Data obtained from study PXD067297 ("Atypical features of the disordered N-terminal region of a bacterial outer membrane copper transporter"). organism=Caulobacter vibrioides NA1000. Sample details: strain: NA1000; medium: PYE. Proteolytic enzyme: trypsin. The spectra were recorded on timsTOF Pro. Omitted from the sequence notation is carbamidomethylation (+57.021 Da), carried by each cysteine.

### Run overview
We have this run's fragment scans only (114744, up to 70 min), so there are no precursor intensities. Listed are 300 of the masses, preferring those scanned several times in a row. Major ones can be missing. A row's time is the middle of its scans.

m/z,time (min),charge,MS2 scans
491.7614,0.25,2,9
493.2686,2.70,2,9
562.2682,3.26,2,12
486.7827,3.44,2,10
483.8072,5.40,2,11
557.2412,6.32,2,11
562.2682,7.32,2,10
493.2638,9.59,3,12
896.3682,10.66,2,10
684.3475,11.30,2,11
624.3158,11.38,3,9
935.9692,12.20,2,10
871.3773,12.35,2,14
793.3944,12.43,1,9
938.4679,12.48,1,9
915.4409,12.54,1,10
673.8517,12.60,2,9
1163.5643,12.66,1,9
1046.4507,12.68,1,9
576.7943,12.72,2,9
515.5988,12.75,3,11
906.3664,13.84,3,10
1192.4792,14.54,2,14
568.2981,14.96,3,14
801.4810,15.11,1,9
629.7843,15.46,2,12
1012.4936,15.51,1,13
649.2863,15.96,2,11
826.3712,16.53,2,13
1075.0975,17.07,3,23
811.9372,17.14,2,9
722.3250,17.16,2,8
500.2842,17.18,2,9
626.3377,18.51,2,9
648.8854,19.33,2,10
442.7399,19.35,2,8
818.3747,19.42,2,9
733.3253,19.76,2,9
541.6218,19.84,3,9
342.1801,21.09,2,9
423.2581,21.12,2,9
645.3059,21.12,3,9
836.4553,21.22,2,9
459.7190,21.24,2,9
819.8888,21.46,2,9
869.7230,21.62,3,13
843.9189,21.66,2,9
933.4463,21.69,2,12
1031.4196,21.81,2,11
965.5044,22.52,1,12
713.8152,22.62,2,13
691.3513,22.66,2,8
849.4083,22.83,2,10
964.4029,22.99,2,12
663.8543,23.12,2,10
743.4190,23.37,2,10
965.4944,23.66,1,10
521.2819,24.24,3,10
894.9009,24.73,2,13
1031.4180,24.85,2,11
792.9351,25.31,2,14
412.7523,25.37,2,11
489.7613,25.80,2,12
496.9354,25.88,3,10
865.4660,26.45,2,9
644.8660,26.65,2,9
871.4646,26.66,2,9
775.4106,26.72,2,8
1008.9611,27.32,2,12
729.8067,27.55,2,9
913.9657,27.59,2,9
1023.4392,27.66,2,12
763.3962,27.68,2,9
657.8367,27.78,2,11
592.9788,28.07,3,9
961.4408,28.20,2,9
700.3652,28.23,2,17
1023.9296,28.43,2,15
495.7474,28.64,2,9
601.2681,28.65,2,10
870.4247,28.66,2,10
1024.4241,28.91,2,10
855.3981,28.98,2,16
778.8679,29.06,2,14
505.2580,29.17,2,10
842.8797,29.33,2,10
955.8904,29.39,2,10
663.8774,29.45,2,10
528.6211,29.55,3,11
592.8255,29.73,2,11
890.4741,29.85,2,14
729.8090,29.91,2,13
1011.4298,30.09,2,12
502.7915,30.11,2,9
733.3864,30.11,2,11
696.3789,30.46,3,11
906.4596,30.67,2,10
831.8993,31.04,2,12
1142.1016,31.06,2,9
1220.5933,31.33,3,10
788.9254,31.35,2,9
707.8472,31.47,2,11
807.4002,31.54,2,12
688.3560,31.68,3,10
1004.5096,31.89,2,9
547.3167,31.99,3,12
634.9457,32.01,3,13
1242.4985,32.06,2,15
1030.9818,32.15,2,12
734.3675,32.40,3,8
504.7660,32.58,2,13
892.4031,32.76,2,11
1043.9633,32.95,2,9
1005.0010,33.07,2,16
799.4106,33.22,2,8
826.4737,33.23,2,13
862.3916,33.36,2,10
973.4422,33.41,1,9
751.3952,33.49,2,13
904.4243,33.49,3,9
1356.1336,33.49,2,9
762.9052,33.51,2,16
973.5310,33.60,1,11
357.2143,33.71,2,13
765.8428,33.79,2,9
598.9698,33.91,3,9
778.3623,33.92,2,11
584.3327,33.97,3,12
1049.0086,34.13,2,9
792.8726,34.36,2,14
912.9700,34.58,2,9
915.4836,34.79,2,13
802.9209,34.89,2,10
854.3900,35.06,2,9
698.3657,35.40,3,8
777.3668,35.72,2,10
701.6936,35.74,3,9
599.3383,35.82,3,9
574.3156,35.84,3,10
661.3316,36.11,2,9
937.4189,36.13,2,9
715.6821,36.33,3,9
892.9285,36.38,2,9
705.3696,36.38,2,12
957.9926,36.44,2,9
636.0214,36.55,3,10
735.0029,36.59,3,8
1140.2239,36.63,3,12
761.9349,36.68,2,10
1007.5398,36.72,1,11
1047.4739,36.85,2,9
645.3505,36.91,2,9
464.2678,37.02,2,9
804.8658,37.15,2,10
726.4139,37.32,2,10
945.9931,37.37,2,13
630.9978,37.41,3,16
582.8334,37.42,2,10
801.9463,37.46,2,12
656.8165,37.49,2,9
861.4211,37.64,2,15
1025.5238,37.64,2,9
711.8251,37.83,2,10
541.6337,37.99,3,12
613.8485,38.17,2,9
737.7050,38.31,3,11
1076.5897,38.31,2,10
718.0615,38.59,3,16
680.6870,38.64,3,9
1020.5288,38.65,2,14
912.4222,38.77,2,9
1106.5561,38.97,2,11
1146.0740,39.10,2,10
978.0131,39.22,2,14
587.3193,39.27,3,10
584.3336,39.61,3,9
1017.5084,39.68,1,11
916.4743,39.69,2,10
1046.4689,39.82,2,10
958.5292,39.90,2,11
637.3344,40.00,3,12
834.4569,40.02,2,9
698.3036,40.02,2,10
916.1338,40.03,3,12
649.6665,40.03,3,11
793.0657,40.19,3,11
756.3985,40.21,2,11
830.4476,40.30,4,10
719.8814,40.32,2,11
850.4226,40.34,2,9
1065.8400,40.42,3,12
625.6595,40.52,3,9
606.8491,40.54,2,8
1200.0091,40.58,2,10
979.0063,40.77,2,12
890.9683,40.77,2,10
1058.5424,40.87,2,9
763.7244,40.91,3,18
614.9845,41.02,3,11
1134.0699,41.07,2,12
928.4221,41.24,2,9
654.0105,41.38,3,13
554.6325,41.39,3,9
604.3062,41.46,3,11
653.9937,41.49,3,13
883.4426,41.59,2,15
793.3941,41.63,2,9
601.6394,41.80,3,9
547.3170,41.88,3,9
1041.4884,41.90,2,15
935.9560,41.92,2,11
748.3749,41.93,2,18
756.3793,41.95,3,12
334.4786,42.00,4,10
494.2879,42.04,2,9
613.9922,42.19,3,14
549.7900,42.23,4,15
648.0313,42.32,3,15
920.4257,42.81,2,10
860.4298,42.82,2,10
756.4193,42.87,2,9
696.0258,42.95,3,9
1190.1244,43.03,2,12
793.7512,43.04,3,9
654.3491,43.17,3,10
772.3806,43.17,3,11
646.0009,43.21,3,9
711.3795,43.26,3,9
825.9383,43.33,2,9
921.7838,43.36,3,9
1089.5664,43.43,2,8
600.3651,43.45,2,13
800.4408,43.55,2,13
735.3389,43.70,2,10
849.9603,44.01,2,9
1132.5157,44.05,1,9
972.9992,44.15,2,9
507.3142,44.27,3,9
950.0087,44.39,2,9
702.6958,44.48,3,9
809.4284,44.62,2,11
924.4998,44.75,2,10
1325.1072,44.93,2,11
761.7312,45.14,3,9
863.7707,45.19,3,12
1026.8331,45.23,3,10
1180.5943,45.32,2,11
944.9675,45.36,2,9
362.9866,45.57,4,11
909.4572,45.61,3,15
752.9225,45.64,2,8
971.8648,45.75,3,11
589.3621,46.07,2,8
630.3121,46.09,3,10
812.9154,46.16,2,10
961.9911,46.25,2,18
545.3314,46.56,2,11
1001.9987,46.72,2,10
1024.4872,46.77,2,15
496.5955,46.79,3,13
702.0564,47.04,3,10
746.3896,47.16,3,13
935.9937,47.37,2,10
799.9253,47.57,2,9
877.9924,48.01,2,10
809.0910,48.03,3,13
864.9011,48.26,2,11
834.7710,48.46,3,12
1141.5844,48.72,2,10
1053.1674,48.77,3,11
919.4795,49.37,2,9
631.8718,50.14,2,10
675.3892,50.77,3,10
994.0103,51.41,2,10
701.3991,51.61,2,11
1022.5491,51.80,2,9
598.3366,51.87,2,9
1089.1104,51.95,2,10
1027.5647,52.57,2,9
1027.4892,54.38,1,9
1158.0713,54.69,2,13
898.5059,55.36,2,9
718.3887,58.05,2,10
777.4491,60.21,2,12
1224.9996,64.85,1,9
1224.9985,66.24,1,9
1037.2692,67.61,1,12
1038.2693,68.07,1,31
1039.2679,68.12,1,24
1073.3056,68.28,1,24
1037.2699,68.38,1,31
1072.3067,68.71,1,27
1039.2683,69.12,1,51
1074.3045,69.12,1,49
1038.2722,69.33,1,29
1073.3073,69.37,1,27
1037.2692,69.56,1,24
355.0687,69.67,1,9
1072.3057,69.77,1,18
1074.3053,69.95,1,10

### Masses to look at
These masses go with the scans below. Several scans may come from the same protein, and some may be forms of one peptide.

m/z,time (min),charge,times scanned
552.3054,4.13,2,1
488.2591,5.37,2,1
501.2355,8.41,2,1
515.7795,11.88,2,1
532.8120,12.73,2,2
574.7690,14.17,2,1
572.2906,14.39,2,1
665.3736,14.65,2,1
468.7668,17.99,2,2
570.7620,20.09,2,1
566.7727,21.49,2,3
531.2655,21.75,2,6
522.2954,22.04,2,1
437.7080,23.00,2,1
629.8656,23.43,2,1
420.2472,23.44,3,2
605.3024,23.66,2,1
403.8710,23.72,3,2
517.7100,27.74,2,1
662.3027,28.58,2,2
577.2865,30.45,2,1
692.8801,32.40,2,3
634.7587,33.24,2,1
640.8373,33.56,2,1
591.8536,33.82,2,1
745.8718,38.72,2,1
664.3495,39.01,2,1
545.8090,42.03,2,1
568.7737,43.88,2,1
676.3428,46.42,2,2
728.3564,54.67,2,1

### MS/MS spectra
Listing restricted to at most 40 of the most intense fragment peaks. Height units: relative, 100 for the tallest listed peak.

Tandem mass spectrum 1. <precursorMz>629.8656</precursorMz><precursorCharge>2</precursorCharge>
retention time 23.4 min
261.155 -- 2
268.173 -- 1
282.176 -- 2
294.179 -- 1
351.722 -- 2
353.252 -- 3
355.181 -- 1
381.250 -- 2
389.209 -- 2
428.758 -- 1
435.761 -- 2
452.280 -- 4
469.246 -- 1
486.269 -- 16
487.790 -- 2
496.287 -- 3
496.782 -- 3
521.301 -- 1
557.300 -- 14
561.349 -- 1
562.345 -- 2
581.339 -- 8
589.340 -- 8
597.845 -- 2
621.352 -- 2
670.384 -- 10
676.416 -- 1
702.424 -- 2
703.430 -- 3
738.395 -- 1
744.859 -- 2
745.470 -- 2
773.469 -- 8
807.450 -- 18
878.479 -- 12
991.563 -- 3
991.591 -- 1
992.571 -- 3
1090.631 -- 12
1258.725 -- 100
Explained peaks:
261.155	y3
389.209	y4
486.269	y5
557.300	y6
670.384	y7
807.450	y8
878.479	y9
991.563	y10
496.287	y10^2
1090.631	y11
581.339	y12^2
381.250	b4
452.280	b5
589.340	b6
702.424	b7
351.722	b7^2
773.469	b8
435.761	b9^2
469.246	y5-NH3
353.252	a4
561.349	a6
745.470	a8
621.352	parent-NH3^2
1258.725	parent
992.571	y10 iso1
Best hit: PAVLAHIAPQGGK (prob. 99%)

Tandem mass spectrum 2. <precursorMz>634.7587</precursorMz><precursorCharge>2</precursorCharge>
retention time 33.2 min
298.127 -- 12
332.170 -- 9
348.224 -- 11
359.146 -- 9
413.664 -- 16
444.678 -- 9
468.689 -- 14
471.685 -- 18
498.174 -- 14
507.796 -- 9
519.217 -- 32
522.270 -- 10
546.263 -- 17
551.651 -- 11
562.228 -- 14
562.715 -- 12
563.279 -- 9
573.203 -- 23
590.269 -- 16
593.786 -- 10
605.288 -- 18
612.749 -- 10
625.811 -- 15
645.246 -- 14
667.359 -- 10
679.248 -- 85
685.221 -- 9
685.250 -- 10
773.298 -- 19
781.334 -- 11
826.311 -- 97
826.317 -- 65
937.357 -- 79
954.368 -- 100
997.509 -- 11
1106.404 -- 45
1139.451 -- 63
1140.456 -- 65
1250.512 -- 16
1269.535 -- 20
Explained peaks:
519.217	y4
679.248	y5
826.317	y6
413.664	y6^2
954.368	y7
1140.456	y8
590.269	b5
937.357	y7-NH3
468.689	y7-H2O^2
498.174	internal CEHA
Best hit: GAWQFCEHAY (prob. 99%)

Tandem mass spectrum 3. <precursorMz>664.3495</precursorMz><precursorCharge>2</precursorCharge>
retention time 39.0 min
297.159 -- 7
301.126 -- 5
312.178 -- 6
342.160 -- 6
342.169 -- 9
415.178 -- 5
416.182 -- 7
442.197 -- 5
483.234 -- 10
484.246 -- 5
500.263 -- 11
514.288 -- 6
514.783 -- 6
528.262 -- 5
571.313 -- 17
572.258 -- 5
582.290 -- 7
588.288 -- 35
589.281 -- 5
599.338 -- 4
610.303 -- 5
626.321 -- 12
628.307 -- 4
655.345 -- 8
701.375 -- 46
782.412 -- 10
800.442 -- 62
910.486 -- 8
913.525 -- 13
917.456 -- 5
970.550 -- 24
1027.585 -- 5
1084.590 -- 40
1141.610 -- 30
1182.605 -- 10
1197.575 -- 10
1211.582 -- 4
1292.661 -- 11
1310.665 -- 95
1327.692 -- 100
Explained peaks:
312.178	y2
588.288	y4
701.375	y5
800.442	y6
913.525	y7
970.550	y8
514.288	y9^2
1084.590	y10
1141.610	y11
571.313	y11^2
301.126	b3
415.178	b5
528.262	b6
500.263	a6
655.345	parent-H2O^2
1327.692	parent
Best hit: WGGGGIVLFEHR (prob. 99%)

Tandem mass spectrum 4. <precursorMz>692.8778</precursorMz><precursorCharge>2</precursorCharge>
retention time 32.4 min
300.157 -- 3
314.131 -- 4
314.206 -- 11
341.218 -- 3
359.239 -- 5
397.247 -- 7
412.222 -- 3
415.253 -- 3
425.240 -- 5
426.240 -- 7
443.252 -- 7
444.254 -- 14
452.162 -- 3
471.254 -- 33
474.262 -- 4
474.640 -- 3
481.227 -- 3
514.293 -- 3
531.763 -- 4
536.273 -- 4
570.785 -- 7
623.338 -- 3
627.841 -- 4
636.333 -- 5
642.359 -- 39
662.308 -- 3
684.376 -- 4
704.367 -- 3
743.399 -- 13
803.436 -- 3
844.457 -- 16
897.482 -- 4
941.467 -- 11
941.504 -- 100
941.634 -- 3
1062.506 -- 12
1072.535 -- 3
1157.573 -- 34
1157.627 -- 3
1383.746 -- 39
Explained peaks: nothing assigned
Best hit: unassigned
A peptide near this m/z would explain some peaks: LLSEPTTPADLAR (2+), giving b3 314.206, y3 359.239, b4 443.252, y6 642.359, y7 743.399, y8 844.457, y9 941.504, y11 1157.573

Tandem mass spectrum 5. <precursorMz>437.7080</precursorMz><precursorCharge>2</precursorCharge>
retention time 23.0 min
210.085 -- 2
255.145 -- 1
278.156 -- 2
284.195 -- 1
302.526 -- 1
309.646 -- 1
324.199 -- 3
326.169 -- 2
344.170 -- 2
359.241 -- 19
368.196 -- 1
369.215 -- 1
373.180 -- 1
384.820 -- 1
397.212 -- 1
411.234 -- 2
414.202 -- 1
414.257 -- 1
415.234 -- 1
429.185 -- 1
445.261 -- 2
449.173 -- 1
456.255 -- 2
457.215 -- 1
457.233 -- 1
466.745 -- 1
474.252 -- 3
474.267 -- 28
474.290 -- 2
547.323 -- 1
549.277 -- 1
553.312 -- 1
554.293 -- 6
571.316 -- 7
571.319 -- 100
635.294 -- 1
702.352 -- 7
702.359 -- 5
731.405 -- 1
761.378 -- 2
Explained peaks:
359.241	y3
474.267	y4
571.319	y5
702.359	y6
456.255	y4-H2O
457.233	y4-NH3
553.312	y5-H2O
554.293	y5-NH3
326.169	internal PDL
457.215	internal MPDL
Best hit: GDMPDLAR (prob. 99%)

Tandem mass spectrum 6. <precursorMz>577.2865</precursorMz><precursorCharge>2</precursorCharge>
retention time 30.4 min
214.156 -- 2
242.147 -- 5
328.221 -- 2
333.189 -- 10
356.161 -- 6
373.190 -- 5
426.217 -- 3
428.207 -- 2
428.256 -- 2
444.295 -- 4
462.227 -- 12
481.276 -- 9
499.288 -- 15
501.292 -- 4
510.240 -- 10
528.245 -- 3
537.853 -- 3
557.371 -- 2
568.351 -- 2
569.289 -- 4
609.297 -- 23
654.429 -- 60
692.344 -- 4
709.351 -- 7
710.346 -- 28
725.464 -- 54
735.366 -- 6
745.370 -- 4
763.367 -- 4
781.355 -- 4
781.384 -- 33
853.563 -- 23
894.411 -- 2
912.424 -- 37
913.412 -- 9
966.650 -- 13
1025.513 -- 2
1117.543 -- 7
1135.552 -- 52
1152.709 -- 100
Explained peaks:
333.189	y3
462.227	y4
609.297	y5
710.346	y6
781.384	y7
912.424	y8
1025.513	y9
242.147	b2
373.190	b3
692.344	b6
763.367	y7-H2O
894.411	y8-H2O
356.161	b3-NH3
426.217	b4-H2O
528.245	b5-NH3
214.156	a2
Best hit: QLMATFESAR (prob. 99%)
Probable second peptide in the scan: GELKAPIVIGR (2+), giving y4 444.295, b5 499.288, y6 654.429, y7 725.464, y8 853.563, y9 966.650

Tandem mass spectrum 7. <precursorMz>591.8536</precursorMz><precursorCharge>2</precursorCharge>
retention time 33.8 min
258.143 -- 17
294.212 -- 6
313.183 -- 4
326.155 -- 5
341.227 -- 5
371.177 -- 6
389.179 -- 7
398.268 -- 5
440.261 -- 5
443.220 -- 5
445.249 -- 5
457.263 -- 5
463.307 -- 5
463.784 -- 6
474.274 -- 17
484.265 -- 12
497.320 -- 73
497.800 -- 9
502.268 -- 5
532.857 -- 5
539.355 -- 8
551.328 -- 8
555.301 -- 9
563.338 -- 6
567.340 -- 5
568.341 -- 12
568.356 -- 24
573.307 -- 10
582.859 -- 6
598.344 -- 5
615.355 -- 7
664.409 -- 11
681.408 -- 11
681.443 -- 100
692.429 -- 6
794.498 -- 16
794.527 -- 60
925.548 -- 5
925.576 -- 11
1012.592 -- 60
Explained peaks:
497.320	y4
568.356	y5
681.443	y6
341.227	y6^2
794.527	y7
925.576	y8
1012.592	y9
563.338	y10^2
258.143	b3
389.179	b4
502.268	b5
615.355	b6
551.328	y5-NH3
664.409	y6-NH3
497.800	y9-H2O^2
371.177	b4-H2O
484.265	b5-H2O
474.274	a5
582.859	parent-H2O^2
445.249	internal LSML
Best hit: GLSMLLAPKPR (prob. 99%)

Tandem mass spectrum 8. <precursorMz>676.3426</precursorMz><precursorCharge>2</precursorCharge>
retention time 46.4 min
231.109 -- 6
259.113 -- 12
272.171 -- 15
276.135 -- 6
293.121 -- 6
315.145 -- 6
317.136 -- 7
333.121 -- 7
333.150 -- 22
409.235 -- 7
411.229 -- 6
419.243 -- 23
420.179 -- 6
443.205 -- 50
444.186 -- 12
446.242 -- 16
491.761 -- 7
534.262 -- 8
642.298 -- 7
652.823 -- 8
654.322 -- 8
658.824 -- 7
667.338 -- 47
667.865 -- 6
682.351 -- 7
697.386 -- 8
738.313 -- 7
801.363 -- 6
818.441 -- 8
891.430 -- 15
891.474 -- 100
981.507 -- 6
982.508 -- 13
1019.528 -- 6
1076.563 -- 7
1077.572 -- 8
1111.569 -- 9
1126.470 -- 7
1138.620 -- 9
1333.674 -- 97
Explained peaks:
272.171	y2
419.243	y3
534.262	y4
891.474	y7
446.242	y7^2
1019.528	y8
1076.563	y9
276.135	b2
333.150	b3
259.113	b2-NH3
315.145	b3-H2O
443.205	b4-H2O
444.186	b4-NH3
654.322	b6-NH3
667.338	parent-H2O^2
1077.572	y9 iso1
Best hit: QFGQPIFDFPR (prob. 99%)

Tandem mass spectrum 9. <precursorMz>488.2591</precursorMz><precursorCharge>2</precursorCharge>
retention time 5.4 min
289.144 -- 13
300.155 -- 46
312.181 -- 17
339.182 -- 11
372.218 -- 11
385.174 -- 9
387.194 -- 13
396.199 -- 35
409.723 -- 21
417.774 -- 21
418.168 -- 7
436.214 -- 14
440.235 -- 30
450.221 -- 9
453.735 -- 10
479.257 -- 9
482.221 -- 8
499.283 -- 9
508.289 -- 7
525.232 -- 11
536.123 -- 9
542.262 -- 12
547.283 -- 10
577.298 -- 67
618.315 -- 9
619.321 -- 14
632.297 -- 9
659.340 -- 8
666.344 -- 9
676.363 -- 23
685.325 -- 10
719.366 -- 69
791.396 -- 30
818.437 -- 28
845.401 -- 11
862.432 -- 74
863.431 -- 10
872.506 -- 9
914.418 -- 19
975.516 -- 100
Explained peaks:
312.181	y2
440.235	y3
577.298	y4
676.363	y5
791.396	y6
396.199	y6^2
862.432	y7
300.155	b3
659.340	y5-NH3
387.194	y6-H2O^2
845.401	y7-NH3
479.257	parent-H2O^2
975.516	parent
863.431	y7 iso1
Best hit: LADVHQHR (prob. 99%)

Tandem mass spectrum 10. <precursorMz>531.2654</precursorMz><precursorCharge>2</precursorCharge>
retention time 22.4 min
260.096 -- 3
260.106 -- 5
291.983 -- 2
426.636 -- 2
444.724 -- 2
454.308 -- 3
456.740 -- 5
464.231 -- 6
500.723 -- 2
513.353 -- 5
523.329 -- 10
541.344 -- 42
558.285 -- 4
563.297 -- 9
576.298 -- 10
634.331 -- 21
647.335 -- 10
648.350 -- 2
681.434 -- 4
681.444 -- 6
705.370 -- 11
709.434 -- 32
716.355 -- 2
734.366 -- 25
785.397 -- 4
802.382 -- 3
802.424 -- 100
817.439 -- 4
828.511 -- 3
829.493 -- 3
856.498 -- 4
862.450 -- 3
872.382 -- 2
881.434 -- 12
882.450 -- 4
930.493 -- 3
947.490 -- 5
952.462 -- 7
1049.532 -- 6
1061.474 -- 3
Explained peaks:
464.231	y4
563.297	y5
634.331	y6
705.370	y7
802.424	y8
260.106	b2
785.397	y8-NH3
456.740	y9-H2O^2
Best hit: MQPAAVMTGR (prob. 99%)

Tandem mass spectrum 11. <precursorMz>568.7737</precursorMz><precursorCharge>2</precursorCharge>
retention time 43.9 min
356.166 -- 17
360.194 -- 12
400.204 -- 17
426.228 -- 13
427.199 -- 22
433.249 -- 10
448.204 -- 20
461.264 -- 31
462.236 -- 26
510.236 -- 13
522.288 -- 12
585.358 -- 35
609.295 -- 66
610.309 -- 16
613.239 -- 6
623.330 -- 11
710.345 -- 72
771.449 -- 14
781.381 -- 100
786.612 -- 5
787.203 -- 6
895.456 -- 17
Compared with scan 6, this peptide measures about 17.03 Da lighter. The peaks in common include that scan's y4, y5, y6 and y7. Shifted by that mass: that scan's b3 to 356.166.
Explained peaks:
462.236	y4
609.295	y5
710.345	y6
781.381	y7
356.166	b3
427.199	b4
448.204	y8-NH3^2
510.236	b5-H2O
Best hit: (pyro)-QLMATFESAR (prob. 90%)

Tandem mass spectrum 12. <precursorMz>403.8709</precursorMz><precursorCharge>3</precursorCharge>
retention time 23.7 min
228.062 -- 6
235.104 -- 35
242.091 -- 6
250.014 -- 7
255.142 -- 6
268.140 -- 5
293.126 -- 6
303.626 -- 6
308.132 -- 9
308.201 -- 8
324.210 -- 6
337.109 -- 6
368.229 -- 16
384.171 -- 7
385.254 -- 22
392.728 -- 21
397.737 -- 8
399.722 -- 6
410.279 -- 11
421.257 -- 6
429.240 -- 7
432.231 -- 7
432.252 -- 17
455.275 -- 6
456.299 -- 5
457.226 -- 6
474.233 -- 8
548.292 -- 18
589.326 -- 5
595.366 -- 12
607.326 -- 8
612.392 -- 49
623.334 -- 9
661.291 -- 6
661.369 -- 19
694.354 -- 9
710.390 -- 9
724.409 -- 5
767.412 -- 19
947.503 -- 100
Explained peaks:
385.254	y3
612.392	y5
392.728	y7^2
947.503	y8
368.229	y3-NH3
595.366	y5-NH3
710.390	y6-NH3
767.412	y7-NH3
235.104	a2
Best hit: DFYGDARPIR (prob. 90%)

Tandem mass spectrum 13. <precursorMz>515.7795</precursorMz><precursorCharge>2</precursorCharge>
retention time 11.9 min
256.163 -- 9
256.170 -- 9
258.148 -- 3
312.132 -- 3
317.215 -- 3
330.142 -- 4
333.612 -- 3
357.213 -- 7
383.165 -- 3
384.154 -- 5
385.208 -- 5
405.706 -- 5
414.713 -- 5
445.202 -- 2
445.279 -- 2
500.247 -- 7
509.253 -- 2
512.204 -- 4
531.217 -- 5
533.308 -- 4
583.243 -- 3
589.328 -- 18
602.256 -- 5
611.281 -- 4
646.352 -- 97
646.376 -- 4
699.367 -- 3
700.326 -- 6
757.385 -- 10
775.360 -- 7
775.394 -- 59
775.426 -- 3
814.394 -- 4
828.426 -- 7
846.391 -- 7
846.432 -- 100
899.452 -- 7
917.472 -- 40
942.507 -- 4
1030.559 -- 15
Explained peaks:
317.215	y3
445.279	y4
589.328	y6
646.352	y7
775.394	y8
846.432	y9
917.472	y10
256.163	b3
385.208	b4
258.148	y5-NH3^2
757.385	y8-H2O
828.426	y9-H2O
414.713	y9-H2O^2
899.452	y10-H2O
357.213	a4
1030.559	parent
330.142	internal GGSQ
Best hit: LAAEGGSQAVK (prob. 99%)

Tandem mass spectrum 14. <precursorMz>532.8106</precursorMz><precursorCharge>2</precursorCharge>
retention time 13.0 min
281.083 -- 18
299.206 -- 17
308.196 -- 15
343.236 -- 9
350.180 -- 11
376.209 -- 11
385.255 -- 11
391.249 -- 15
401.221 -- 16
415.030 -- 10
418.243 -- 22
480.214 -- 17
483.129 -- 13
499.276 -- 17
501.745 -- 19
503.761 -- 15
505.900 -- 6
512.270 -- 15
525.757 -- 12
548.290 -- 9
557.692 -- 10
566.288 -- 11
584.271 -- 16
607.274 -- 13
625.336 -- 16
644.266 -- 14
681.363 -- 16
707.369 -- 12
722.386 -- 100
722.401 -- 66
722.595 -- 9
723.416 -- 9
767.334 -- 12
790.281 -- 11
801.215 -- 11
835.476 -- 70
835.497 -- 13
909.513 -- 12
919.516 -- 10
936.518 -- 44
Explained peaks:
625.336	y5
722.401	y6
835.476	y7
418.243	y7^2
936.518	y8
343.236	b3
919.516	y8-NH3
Best hit: KTLPALHER (prob. 95%)

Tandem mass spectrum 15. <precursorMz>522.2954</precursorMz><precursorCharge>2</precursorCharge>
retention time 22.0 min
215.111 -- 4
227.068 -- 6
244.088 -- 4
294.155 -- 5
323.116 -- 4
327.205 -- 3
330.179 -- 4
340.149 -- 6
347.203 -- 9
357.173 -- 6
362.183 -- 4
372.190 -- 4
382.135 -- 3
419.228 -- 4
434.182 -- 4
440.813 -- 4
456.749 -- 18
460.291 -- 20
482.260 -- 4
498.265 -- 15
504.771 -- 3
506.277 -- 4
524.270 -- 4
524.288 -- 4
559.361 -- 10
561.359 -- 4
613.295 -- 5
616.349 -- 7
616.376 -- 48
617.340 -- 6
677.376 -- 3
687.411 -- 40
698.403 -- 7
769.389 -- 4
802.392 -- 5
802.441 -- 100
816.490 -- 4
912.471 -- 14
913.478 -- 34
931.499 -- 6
Explained peaks:
347.203	y3
460.291	y4
559.361	y5
616.376	y6
687.411	y7
802.441	y8
357.173	b3
330.179	y3-NH3
913.478	y9-NH3
456.749	y9-H2O^2
340.149	b3-NH3
Best hit: LQDAGVITAR (prob. 99%)

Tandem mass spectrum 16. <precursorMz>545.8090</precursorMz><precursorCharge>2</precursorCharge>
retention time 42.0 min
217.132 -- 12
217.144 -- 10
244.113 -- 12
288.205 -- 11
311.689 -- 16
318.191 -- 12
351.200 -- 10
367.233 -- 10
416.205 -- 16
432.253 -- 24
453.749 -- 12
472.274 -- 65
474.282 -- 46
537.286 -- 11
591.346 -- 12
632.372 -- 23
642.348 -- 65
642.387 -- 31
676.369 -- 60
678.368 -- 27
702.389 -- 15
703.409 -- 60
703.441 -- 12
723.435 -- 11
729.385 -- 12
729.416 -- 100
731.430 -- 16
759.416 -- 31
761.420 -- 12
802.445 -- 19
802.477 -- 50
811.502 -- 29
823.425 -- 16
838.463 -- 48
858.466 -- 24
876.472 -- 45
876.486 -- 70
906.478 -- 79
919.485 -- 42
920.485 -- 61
Explained peaks:
472.274	y4
642.387	y6
729.416	y7
876.486	y8
858.466	y8-H2O
Best hit: TLFSGIPLDK (prob. 90%)
Probable second peptide in the scan: GQFGDIWLR (2+), giving y2 288.205, y3 474.282, y5 702.389, y6 759.416, y7 906.478

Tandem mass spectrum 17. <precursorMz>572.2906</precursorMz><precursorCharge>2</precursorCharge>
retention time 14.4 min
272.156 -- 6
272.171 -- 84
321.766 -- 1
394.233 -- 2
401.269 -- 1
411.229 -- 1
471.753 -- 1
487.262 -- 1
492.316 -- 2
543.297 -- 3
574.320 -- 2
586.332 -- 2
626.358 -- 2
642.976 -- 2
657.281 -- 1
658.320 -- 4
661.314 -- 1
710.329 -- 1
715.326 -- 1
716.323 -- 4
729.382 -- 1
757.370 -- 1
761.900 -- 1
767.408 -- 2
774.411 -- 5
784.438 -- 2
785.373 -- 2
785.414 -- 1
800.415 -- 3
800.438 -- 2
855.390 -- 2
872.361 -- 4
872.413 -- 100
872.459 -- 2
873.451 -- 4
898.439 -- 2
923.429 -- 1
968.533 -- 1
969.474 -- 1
Explained peaks:
272.171	y2
716.323	y6
272.156	b3
543.297	b5
658.320	b6
757.370	b7
872.413	b8
969.474	b9
411.229	b4-NH3
855.390	b8-NH3
Best hit: SAIRDDVDPR (prob. 99%)

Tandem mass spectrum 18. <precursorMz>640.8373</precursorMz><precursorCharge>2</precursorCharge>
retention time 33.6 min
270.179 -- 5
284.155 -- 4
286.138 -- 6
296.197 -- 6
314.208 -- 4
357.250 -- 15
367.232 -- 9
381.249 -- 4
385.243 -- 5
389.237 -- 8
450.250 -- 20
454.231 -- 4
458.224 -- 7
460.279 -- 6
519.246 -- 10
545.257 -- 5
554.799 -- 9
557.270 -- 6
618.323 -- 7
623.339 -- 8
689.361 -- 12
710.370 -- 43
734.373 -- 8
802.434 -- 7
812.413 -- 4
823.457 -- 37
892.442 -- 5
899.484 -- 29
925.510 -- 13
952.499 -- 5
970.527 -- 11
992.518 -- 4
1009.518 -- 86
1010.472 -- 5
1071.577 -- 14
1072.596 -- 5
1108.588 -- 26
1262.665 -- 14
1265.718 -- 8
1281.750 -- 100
Explained peaks:
389.237	y3
460.279	y4
623.339	y5
710.370	y6
823.457	y7
952.499	y8
1009.518	y9
1108.588	y10
554.799	y10^2
458.224	b5
892.442	b9
286.138	internal VGE
Best hit: ATVGEISYALEK (prob. 99%)

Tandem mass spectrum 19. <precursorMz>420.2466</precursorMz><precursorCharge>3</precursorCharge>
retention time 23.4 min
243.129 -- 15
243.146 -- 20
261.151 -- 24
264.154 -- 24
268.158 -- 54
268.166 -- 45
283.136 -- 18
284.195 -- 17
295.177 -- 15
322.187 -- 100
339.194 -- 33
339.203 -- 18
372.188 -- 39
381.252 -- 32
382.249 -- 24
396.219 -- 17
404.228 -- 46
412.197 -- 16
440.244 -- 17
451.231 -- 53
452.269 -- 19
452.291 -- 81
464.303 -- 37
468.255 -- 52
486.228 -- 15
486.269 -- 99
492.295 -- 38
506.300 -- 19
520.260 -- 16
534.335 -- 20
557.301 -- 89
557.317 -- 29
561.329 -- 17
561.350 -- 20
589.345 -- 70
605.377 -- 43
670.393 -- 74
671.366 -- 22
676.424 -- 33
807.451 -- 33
The same neutral mass as scan 1, at another charge and at about the same time. Shared peaks include scan 1's b4, b5, b6, y3, y5, y6, y7 and y8.
Explained peaks:
261.151	y3
486.269	y5
557.301	y6
670.393	y7
807.451	y8
404.228	y8^2
268.166	b3
381.252	b4
452.291	b5
589.345	b6
295.177	b6^2
243.146	y3-H2O
372.188	y4-NH3
561.350	a6
284.195	internal AVL
322.187	internal LAH
Best hit: PAVLAHIAPQGGK (prob. 99%)

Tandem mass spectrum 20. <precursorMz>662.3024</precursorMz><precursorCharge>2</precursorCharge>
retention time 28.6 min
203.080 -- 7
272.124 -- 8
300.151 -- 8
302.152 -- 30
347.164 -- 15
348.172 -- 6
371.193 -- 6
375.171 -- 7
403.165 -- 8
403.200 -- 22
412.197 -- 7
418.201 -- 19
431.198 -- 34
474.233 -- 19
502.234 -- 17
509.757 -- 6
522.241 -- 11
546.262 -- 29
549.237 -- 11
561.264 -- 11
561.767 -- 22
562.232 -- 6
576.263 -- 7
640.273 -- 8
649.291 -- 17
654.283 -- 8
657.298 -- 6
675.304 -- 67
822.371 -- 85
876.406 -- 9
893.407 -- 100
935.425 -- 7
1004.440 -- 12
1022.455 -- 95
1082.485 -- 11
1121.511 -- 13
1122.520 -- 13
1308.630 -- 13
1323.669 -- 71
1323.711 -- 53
Explained peaks:
347.164	y3
418.201	y4
546.262	y5
675.304	y6
822.371	y7
893.407	y8
1022.455	y9
1121.511	y10
561.264	y10^2
302.152	b3
431.198	b4
502.234	b5
649.291	b6
657.298	y6-H2O
1004.440	y9-H2O
403.200	a4
474.233	a5
1122.520	y10 iso1
Best hit: AMVEAFEQADGR (prob. 99%)

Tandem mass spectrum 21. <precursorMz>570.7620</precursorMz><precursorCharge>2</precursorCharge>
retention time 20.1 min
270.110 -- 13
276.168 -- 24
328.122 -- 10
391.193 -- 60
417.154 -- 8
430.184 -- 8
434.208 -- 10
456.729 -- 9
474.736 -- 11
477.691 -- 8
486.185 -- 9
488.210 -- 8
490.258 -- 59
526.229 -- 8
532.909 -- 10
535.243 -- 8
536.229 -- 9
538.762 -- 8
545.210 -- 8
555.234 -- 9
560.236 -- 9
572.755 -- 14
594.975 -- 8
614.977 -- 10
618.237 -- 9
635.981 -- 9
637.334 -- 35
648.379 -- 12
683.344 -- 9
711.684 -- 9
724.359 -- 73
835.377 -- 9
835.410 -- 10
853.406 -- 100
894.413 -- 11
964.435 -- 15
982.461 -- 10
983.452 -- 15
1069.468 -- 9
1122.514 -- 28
Explained peaks:
276.168	y2
391.193	y3
490.258	y4
637.334	y5
724.359	y6
853.406	y7
982.461	y8
1069.468	y9
535.243	y9^2
417.154	b4
835.410	y7-H2O
964.435	y8-H2O
526.229	y9-H2O^2
270.110	b3-H2O
486.185	b5-H2O
Best hit: ASEESFVDTR (prob. 99%)

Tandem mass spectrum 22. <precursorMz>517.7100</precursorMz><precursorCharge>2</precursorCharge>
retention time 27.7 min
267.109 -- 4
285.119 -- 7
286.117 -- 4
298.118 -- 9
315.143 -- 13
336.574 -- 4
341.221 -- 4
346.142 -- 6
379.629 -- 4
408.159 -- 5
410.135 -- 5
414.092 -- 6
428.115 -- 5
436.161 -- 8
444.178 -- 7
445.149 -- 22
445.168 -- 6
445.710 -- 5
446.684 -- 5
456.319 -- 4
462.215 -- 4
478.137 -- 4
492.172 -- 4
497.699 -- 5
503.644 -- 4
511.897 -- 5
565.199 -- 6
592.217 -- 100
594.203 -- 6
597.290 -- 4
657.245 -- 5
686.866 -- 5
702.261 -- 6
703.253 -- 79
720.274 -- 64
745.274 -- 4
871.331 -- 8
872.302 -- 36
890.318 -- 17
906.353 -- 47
Against scan 2, the neutral mass is about 234.10 Da lighter. Shifted by that mass: that scan's y4 to 285.119 (y2 here), y5 to 445.149 (y3 here), y6 to 592.217 (y4 here), y7 to 720.274 (y5 here), y8 to 906.353 (y6 here).
Explained peaks:
285.119	y2
445.149	y3
592.217	y4
720.274	y5
906.353	y6
315.143	b3
267.109	y2-H2O
702.261	y5-H2O
703.253	y5-NH3
445.168	y6-NH3^2
436.161	internal QFC
462.215	internal WQF
Best hit: GAWQFCEH (prob. 99%)

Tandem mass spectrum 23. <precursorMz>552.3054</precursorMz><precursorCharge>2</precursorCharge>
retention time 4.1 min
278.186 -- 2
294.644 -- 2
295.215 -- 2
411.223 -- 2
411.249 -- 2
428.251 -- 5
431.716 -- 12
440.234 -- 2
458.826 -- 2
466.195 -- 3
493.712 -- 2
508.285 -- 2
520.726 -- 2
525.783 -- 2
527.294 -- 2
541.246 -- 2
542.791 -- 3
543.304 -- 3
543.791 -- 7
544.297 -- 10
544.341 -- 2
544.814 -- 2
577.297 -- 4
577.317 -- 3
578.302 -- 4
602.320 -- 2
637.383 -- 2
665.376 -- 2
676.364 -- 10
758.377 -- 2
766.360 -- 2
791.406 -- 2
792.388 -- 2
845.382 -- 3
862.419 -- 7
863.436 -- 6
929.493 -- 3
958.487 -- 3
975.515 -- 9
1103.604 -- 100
Relative to scan 9, this peptide measures about 128.09 Da heavier. Shared peaks include scan 9's y3, y4, y5, y6 and y7. Moved by the same mass: that scan's b3 to 428.251 (b4 here).
Explained peaks:
440.234	y3
577.297	y4
676.364	y5
791.406	y6
862.419	y7
431.716	y7^2
975.515	y8
428.251	b4
929.493	b8
958.487	y8-NH3
295.215	b3-H2O
411.223	b4-NH3
543.304	parent-H2O^2
543.791	parent-NH3^2
1103.604	parent
Best hit: KLADVHQHR (prob. 99%)

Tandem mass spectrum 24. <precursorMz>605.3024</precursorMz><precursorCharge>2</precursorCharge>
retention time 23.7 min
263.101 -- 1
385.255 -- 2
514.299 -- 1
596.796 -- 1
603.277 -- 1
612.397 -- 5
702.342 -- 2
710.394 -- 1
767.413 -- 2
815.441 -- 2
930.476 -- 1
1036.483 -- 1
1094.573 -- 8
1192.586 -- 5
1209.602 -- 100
Explained peaks:
385.255	y3
612.397	y5
1094.573	y9
263.101	b2
710.394	y6-NH3
767.413	y7-NH3
930.476	y8-NH3
596.796	parent-NH3^2
1209.602	parent
Best hit: DFYGDARPIR (prob. 90%)

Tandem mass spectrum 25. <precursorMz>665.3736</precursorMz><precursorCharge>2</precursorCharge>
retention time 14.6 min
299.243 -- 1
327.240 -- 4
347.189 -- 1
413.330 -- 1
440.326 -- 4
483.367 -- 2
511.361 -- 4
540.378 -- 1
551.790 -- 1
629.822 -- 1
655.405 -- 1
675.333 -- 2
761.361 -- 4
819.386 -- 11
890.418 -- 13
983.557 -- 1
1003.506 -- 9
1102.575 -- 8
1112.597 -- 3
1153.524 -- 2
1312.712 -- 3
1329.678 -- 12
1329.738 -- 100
Explained peaks:
347.189	y3
675.333	y7
819.386	y9
890.418	y10
1003.506	y11
1102.575	y12
551.790	y12^2
327.240	b3
440.326	b4
511.361	b5
983.557	b11
1112.597	b12
299.243	a3
483.367	a5
1329.738	parent
Best hit: KVVIAGSGEAAEAK (prob. 99%)

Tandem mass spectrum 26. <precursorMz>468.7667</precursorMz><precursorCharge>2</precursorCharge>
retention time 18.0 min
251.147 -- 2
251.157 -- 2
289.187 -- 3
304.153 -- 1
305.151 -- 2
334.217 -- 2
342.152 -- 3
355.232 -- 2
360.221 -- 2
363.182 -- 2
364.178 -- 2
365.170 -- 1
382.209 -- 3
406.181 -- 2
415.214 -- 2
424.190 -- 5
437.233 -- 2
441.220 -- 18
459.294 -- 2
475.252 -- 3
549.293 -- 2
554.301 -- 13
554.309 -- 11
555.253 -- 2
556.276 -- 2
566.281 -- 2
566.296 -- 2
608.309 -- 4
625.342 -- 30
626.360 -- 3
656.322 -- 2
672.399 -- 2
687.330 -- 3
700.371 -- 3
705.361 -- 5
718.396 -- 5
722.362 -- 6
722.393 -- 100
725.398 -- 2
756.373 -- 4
Explained peaks:
441.220	y3
554.301	y4
625.342	y5
722.393	y6
424.190	y3-NH3
608.309	y5-NH3
705.361	y6-NH3
Best hit: TLPALHER (prob. 99%)

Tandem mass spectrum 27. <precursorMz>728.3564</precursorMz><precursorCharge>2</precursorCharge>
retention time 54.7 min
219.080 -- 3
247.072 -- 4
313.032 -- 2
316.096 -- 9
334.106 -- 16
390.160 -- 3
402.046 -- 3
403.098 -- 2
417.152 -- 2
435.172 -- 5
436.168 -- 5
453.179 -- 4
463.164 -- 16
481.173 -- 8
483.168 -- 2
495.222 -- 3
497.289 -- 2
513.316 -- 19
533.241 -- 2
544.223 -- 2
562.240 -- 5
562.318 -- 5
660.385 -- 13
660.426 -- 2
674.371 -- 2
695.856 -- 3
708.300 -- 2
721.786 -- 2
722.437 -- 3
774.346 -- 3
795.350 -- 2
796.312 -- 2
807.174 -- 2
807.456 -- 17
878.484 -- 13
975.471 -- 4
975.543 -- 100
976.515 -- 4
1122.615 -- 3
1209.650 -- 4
Explained peaks:
513.316	y5
660.385	y6
807.456	y7
878.484	y8
975.543	y9
1122.615	y10
1209.650	y11
247.072	b2
334.106	b3
481.173	b4
316.096	b3-H2O
463.164	b4-H2O
219.080	a2
453.179	a4
Best hit: MDSFPAFFPLAGR (prob. 99%)

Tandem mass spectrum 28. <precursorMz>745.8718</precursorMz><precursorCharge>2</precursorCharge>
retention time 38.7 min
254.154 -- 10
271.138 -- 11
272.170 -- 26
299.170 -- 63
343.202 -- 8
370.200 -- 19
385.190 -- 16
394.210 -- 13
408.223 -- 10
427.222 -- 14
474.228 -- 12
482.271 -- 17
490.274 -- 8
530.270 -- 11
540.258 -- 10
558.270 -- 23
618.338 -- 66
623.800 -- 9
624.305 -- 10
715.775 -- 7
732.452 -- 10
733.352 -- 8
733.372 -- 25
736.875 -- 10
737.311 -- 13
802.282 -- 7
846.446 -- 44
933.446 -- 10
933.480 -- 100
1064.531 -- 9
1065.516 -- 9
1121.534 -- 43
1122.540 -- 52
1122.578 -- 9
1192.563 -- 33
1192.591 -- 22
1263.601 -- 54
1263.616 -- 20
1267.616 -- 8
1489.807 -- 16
Explained peaks:
272.170	y2
490.274	y4
618.338	y5
733.372	y6
846.446	y7
933.480	y8
1064.531	y9
1121.534	y10
1192.591	y11
1263.616	y12
299.170	b4
427.222	b6
558.270	b7
623.800	y12-NH3^2
540.258	b7-H2O
736.875	parent-H2O^2
624.305	y12-NH3^2 iso1
1122.540	y10 iso1
Best hit: AGVAAGMSIDQFAPR (prob. 99%)

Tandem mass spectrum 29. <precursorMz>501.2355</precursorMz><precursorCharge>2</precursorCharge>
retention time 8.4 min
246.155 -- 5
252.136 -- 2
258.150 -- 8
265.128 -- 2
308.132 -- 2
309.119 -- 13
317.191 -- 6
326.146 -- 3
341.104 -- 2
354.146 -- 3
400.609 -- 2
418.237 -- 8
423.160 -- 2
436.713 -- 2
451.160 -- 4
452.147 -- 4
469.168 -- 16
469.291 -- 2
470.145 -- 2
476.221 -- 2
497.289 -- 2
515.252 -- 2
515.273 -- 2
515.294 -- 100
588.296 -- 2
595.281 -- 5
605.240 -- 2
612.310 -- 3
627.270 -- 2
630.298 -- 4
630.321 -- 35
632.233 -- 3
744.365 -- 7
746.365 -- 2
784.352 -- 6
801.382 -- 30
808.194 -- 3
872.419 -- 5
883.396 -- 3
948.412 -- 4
Explained peaks:
246.155	y2
317.191	y3
418.237	y4
515.294	y5
258.150	y5^2
630.321	y6
744.365	y7
801.382	y8
872.419	y9
436.713	y9^2
497.289	y5-H2O
612.310	y6-H2O
784.352	y8-NH3
469.168	b5-H2O
470.145	b5-NH3
Best hit: EAGNDPTAAR (prob. 99%)

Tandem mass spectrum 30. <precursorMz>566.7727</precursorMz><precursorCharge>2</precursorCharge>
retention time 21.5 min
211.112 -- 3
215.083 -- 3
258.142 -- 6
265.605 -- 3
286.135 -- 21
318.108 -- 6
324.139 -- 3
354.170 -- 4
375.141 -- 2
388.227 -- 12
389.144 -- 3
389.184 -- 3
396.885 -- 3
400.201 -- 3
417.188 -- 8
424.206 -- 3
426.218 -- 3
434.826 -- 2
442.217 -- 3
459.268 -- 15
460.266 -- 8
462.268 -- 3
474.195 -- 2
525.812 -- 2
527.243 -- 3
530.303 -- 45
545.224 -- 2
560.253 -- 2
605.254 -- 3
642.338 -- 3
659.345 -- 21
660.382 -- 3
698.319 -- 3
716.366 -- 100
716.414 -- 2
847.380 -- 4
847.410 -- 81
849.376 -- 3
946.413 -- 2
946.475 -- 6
Explained peaks:
388.227	y4
459.268	y5
530.303	y6
659.345	y7
716.366	y8
847.410	y9
424.206	y9^2
946.475	y10
286.135	b3
417.188	b4
474.195	b5
258.142	a3
389.184	a4
318.108	internal MGE
Best hit: DAVMGEAAAAAR (prob. 99%)

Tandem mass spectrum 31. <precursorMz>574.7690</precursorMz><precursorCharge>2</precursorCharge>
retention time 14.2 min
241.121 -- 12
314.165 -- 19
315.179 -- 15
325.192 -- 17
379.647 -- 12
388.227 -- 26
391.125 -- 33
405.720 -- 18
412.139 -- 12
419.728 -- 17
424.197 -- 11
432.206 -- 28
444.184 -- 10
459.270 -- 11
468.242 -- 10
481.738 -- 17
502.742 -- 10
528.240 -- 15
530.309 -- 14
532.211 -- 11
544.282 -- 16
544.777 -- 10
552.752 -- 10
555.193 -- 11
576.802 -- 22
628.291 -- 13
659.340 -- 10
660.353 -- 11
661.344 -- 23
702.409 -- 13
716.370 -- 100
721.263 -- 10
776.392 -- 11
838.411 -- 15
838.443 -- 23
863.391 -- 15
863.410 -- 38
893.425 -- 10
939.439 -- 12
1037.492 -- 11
Relative to scan 30, this peptide measures about 15.99 Da heavier. Recurring here: that scan's y4, y5, y6, y7 and y8. Shifted by that mass, divided by the ion's charge: scan 30's y9 to 863.410, y9^2 to 432.206.
Explained peaks:
388.227	y4
459.270	y5
530.309	y6
659.340	y7
716.370	y8
863.410	y9
432.206	y9^2
481.738	y10^2
Best hit: DAVM(ox)GEAAAAAR (prob. 99%)

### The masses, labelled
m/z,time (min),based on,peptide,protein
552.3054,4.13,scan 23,KLADVHQHR,Acyl-CoA dehydrogenase (A0A0H3CAZ0)
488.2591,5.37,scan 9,LADVHQHR,Acyl-CoA dehydrogenase (A0A0H3CAZ0)
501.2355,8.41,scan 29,EAGNDPTAAR,Methylmalonyl-CoA mutase (A0A0H3C9U4)
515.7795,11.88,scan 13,LAAEGGSQAVK,Acyl-CoA dehydrogenase (A0A0H3CAZ0)
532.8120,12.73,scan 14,KTLPALHER,precorrin-2 dehydrogenase (A0A0H3C2J6)
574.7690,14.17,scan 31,DAVM(ox)GEAAAAAR,precorrin-2 dehydrogenase (A0A0H3C2J6)
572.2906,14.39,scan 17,SAIRDDVDPR,LptC-related lipopolysaccharide assembly protein (A0A0H3CE40)
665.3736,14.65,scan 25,KVVIAGSGEAAEAK,precorrin-2 dehydrogenase (A0A0H3C2J6)
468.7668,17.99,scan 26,TLPALHER,precorrin-2 dehydrogenase (A0A0H3C2J6)
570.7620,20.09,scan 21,ASEESFVDTR,LptC-related lipopolysaccharide assembly protein (A0A0H3CE40)
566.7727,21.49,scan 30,DAVMGEAAAAAR,precorrin-2 dehydrogenase (A0A0H3C2J6)
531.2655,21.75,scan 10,MQPAAVMTGR,LptC-related lipopolysaccharide assembly protein (A0A0H3CE40)
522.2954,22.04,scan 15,LQDAGVITAR,AsnC-family transcriptional regulator (A0A0H3C5E2)
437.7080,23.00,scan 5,GDMPDLAR,Beta/gamma crystallin family protein (A0A0H3C5H4)
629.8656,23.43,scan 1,PAVLAHIAPQGGK,Acyl-CoA dehydrogenase (A0A0H3CAZ0)
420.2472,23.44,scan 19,PAVLAHIAPQGGK,Acyl-CoA dehydrogenase (A0A0H3CAZ0)
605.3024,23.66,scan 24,DFYGDARPIR,Beta/gamma crystallin family protein (A0A0H3C5H4)
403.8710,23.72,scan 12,DFYGDARPIR,Beta/gamma crystallin family protein (A0A0H3C5H4)
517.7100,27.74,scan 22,GAWQFCEH,Beta/gamma crystallin family protein (A0A0H3C5H4)
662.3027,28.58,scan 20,AMVEAFEQADGR,Methylmalonyl-CoA mutase (A0A0H3C9U4)
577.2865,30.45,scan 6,QLMATFESAR,Acyl-CoA dehydrogenase (A0A0H3CAZ0)
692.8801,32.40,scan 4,unknown,-
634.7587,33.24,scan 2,GAWQFCEHAY,Beta/gamma crystallin family protein (A0A0H3C5H4)
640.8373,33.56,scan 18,ATVGEISYALEK,Methylmalonyl-CoA mutase (A0A0H3C9U4)
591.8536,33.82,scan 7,GLSMLLAPKPR,Acyl-CoA dehydrogenase (A0A0H3CAZ0)
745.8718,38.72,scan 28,AGVAAGMSIDQFAPR,Methylmalonyl-CoA mutase (A0A0H3C9U4)
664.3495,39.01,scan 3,WGGGGIVLFEHR,Beta/gamma crystallin family protein (A0A0H3C5H4)
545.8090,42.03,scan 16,TLFSGIPLDK,Methylmalonyl-CoA mutase (A0A0H3C9U4)
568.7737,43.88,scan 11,(pyro)-QLMATFESAR,Acyl-CoA dehydrogenase (A0A0H3CAZ0)
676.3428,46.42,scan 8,QFGQPIFDFPR,Acyl-CoA dehydrogenase (A0A0H3CAZ0)
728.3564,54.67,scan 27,MDSFPAFFPLAGR,precorrin-2 dehydrogenase (A0A0H3C2J6)

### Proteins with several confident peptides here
- Scans 1, 6, 7, 8, 9, 11, 13, 19 and 23: 7 peptides of Acyl-CoA dehydrogenase (CCNA_03184, A0A0H3CAZ0). These scans cover residues 38-50, 54-62, 146-156, 353-363, 416-425 and 452-462 of its 564 residues.
- Scans 2, 3, 5, 12, 22 and 24: 5 peptides of Beta/gamma crystallin family protein (CCNA_01075, A0A0H3C5H4). These scans cover residues 55-84 and 99-108 of its 138 residues.
- Scans 10, 17 and 21: 3 peptides of LptC-related lipopolysaccharide assembly protein (CCNA_03716, A0A0H3CE40). These scans cover residues 15-24, 104-113 and 165-174 of its 220 residues.
- Scans 14, 25, 26, 27, 30 and 31: 5 peptides of precorrin-2 dehydrogenase (CCNA_00024, A0A0H3C2J6). These scans cover residues 1-27, 149-157 and 163-174 of its 296 residues.
- Scans 16, 18, 20, 28 and 29: 5 peptides of Methylmalonyl-CoA mutase (CCNA_02459, A0A0H3C9U4). These scans cover residues 139-148, 257-271, 526-537, 556-565 and 568-579 of its 714 residues.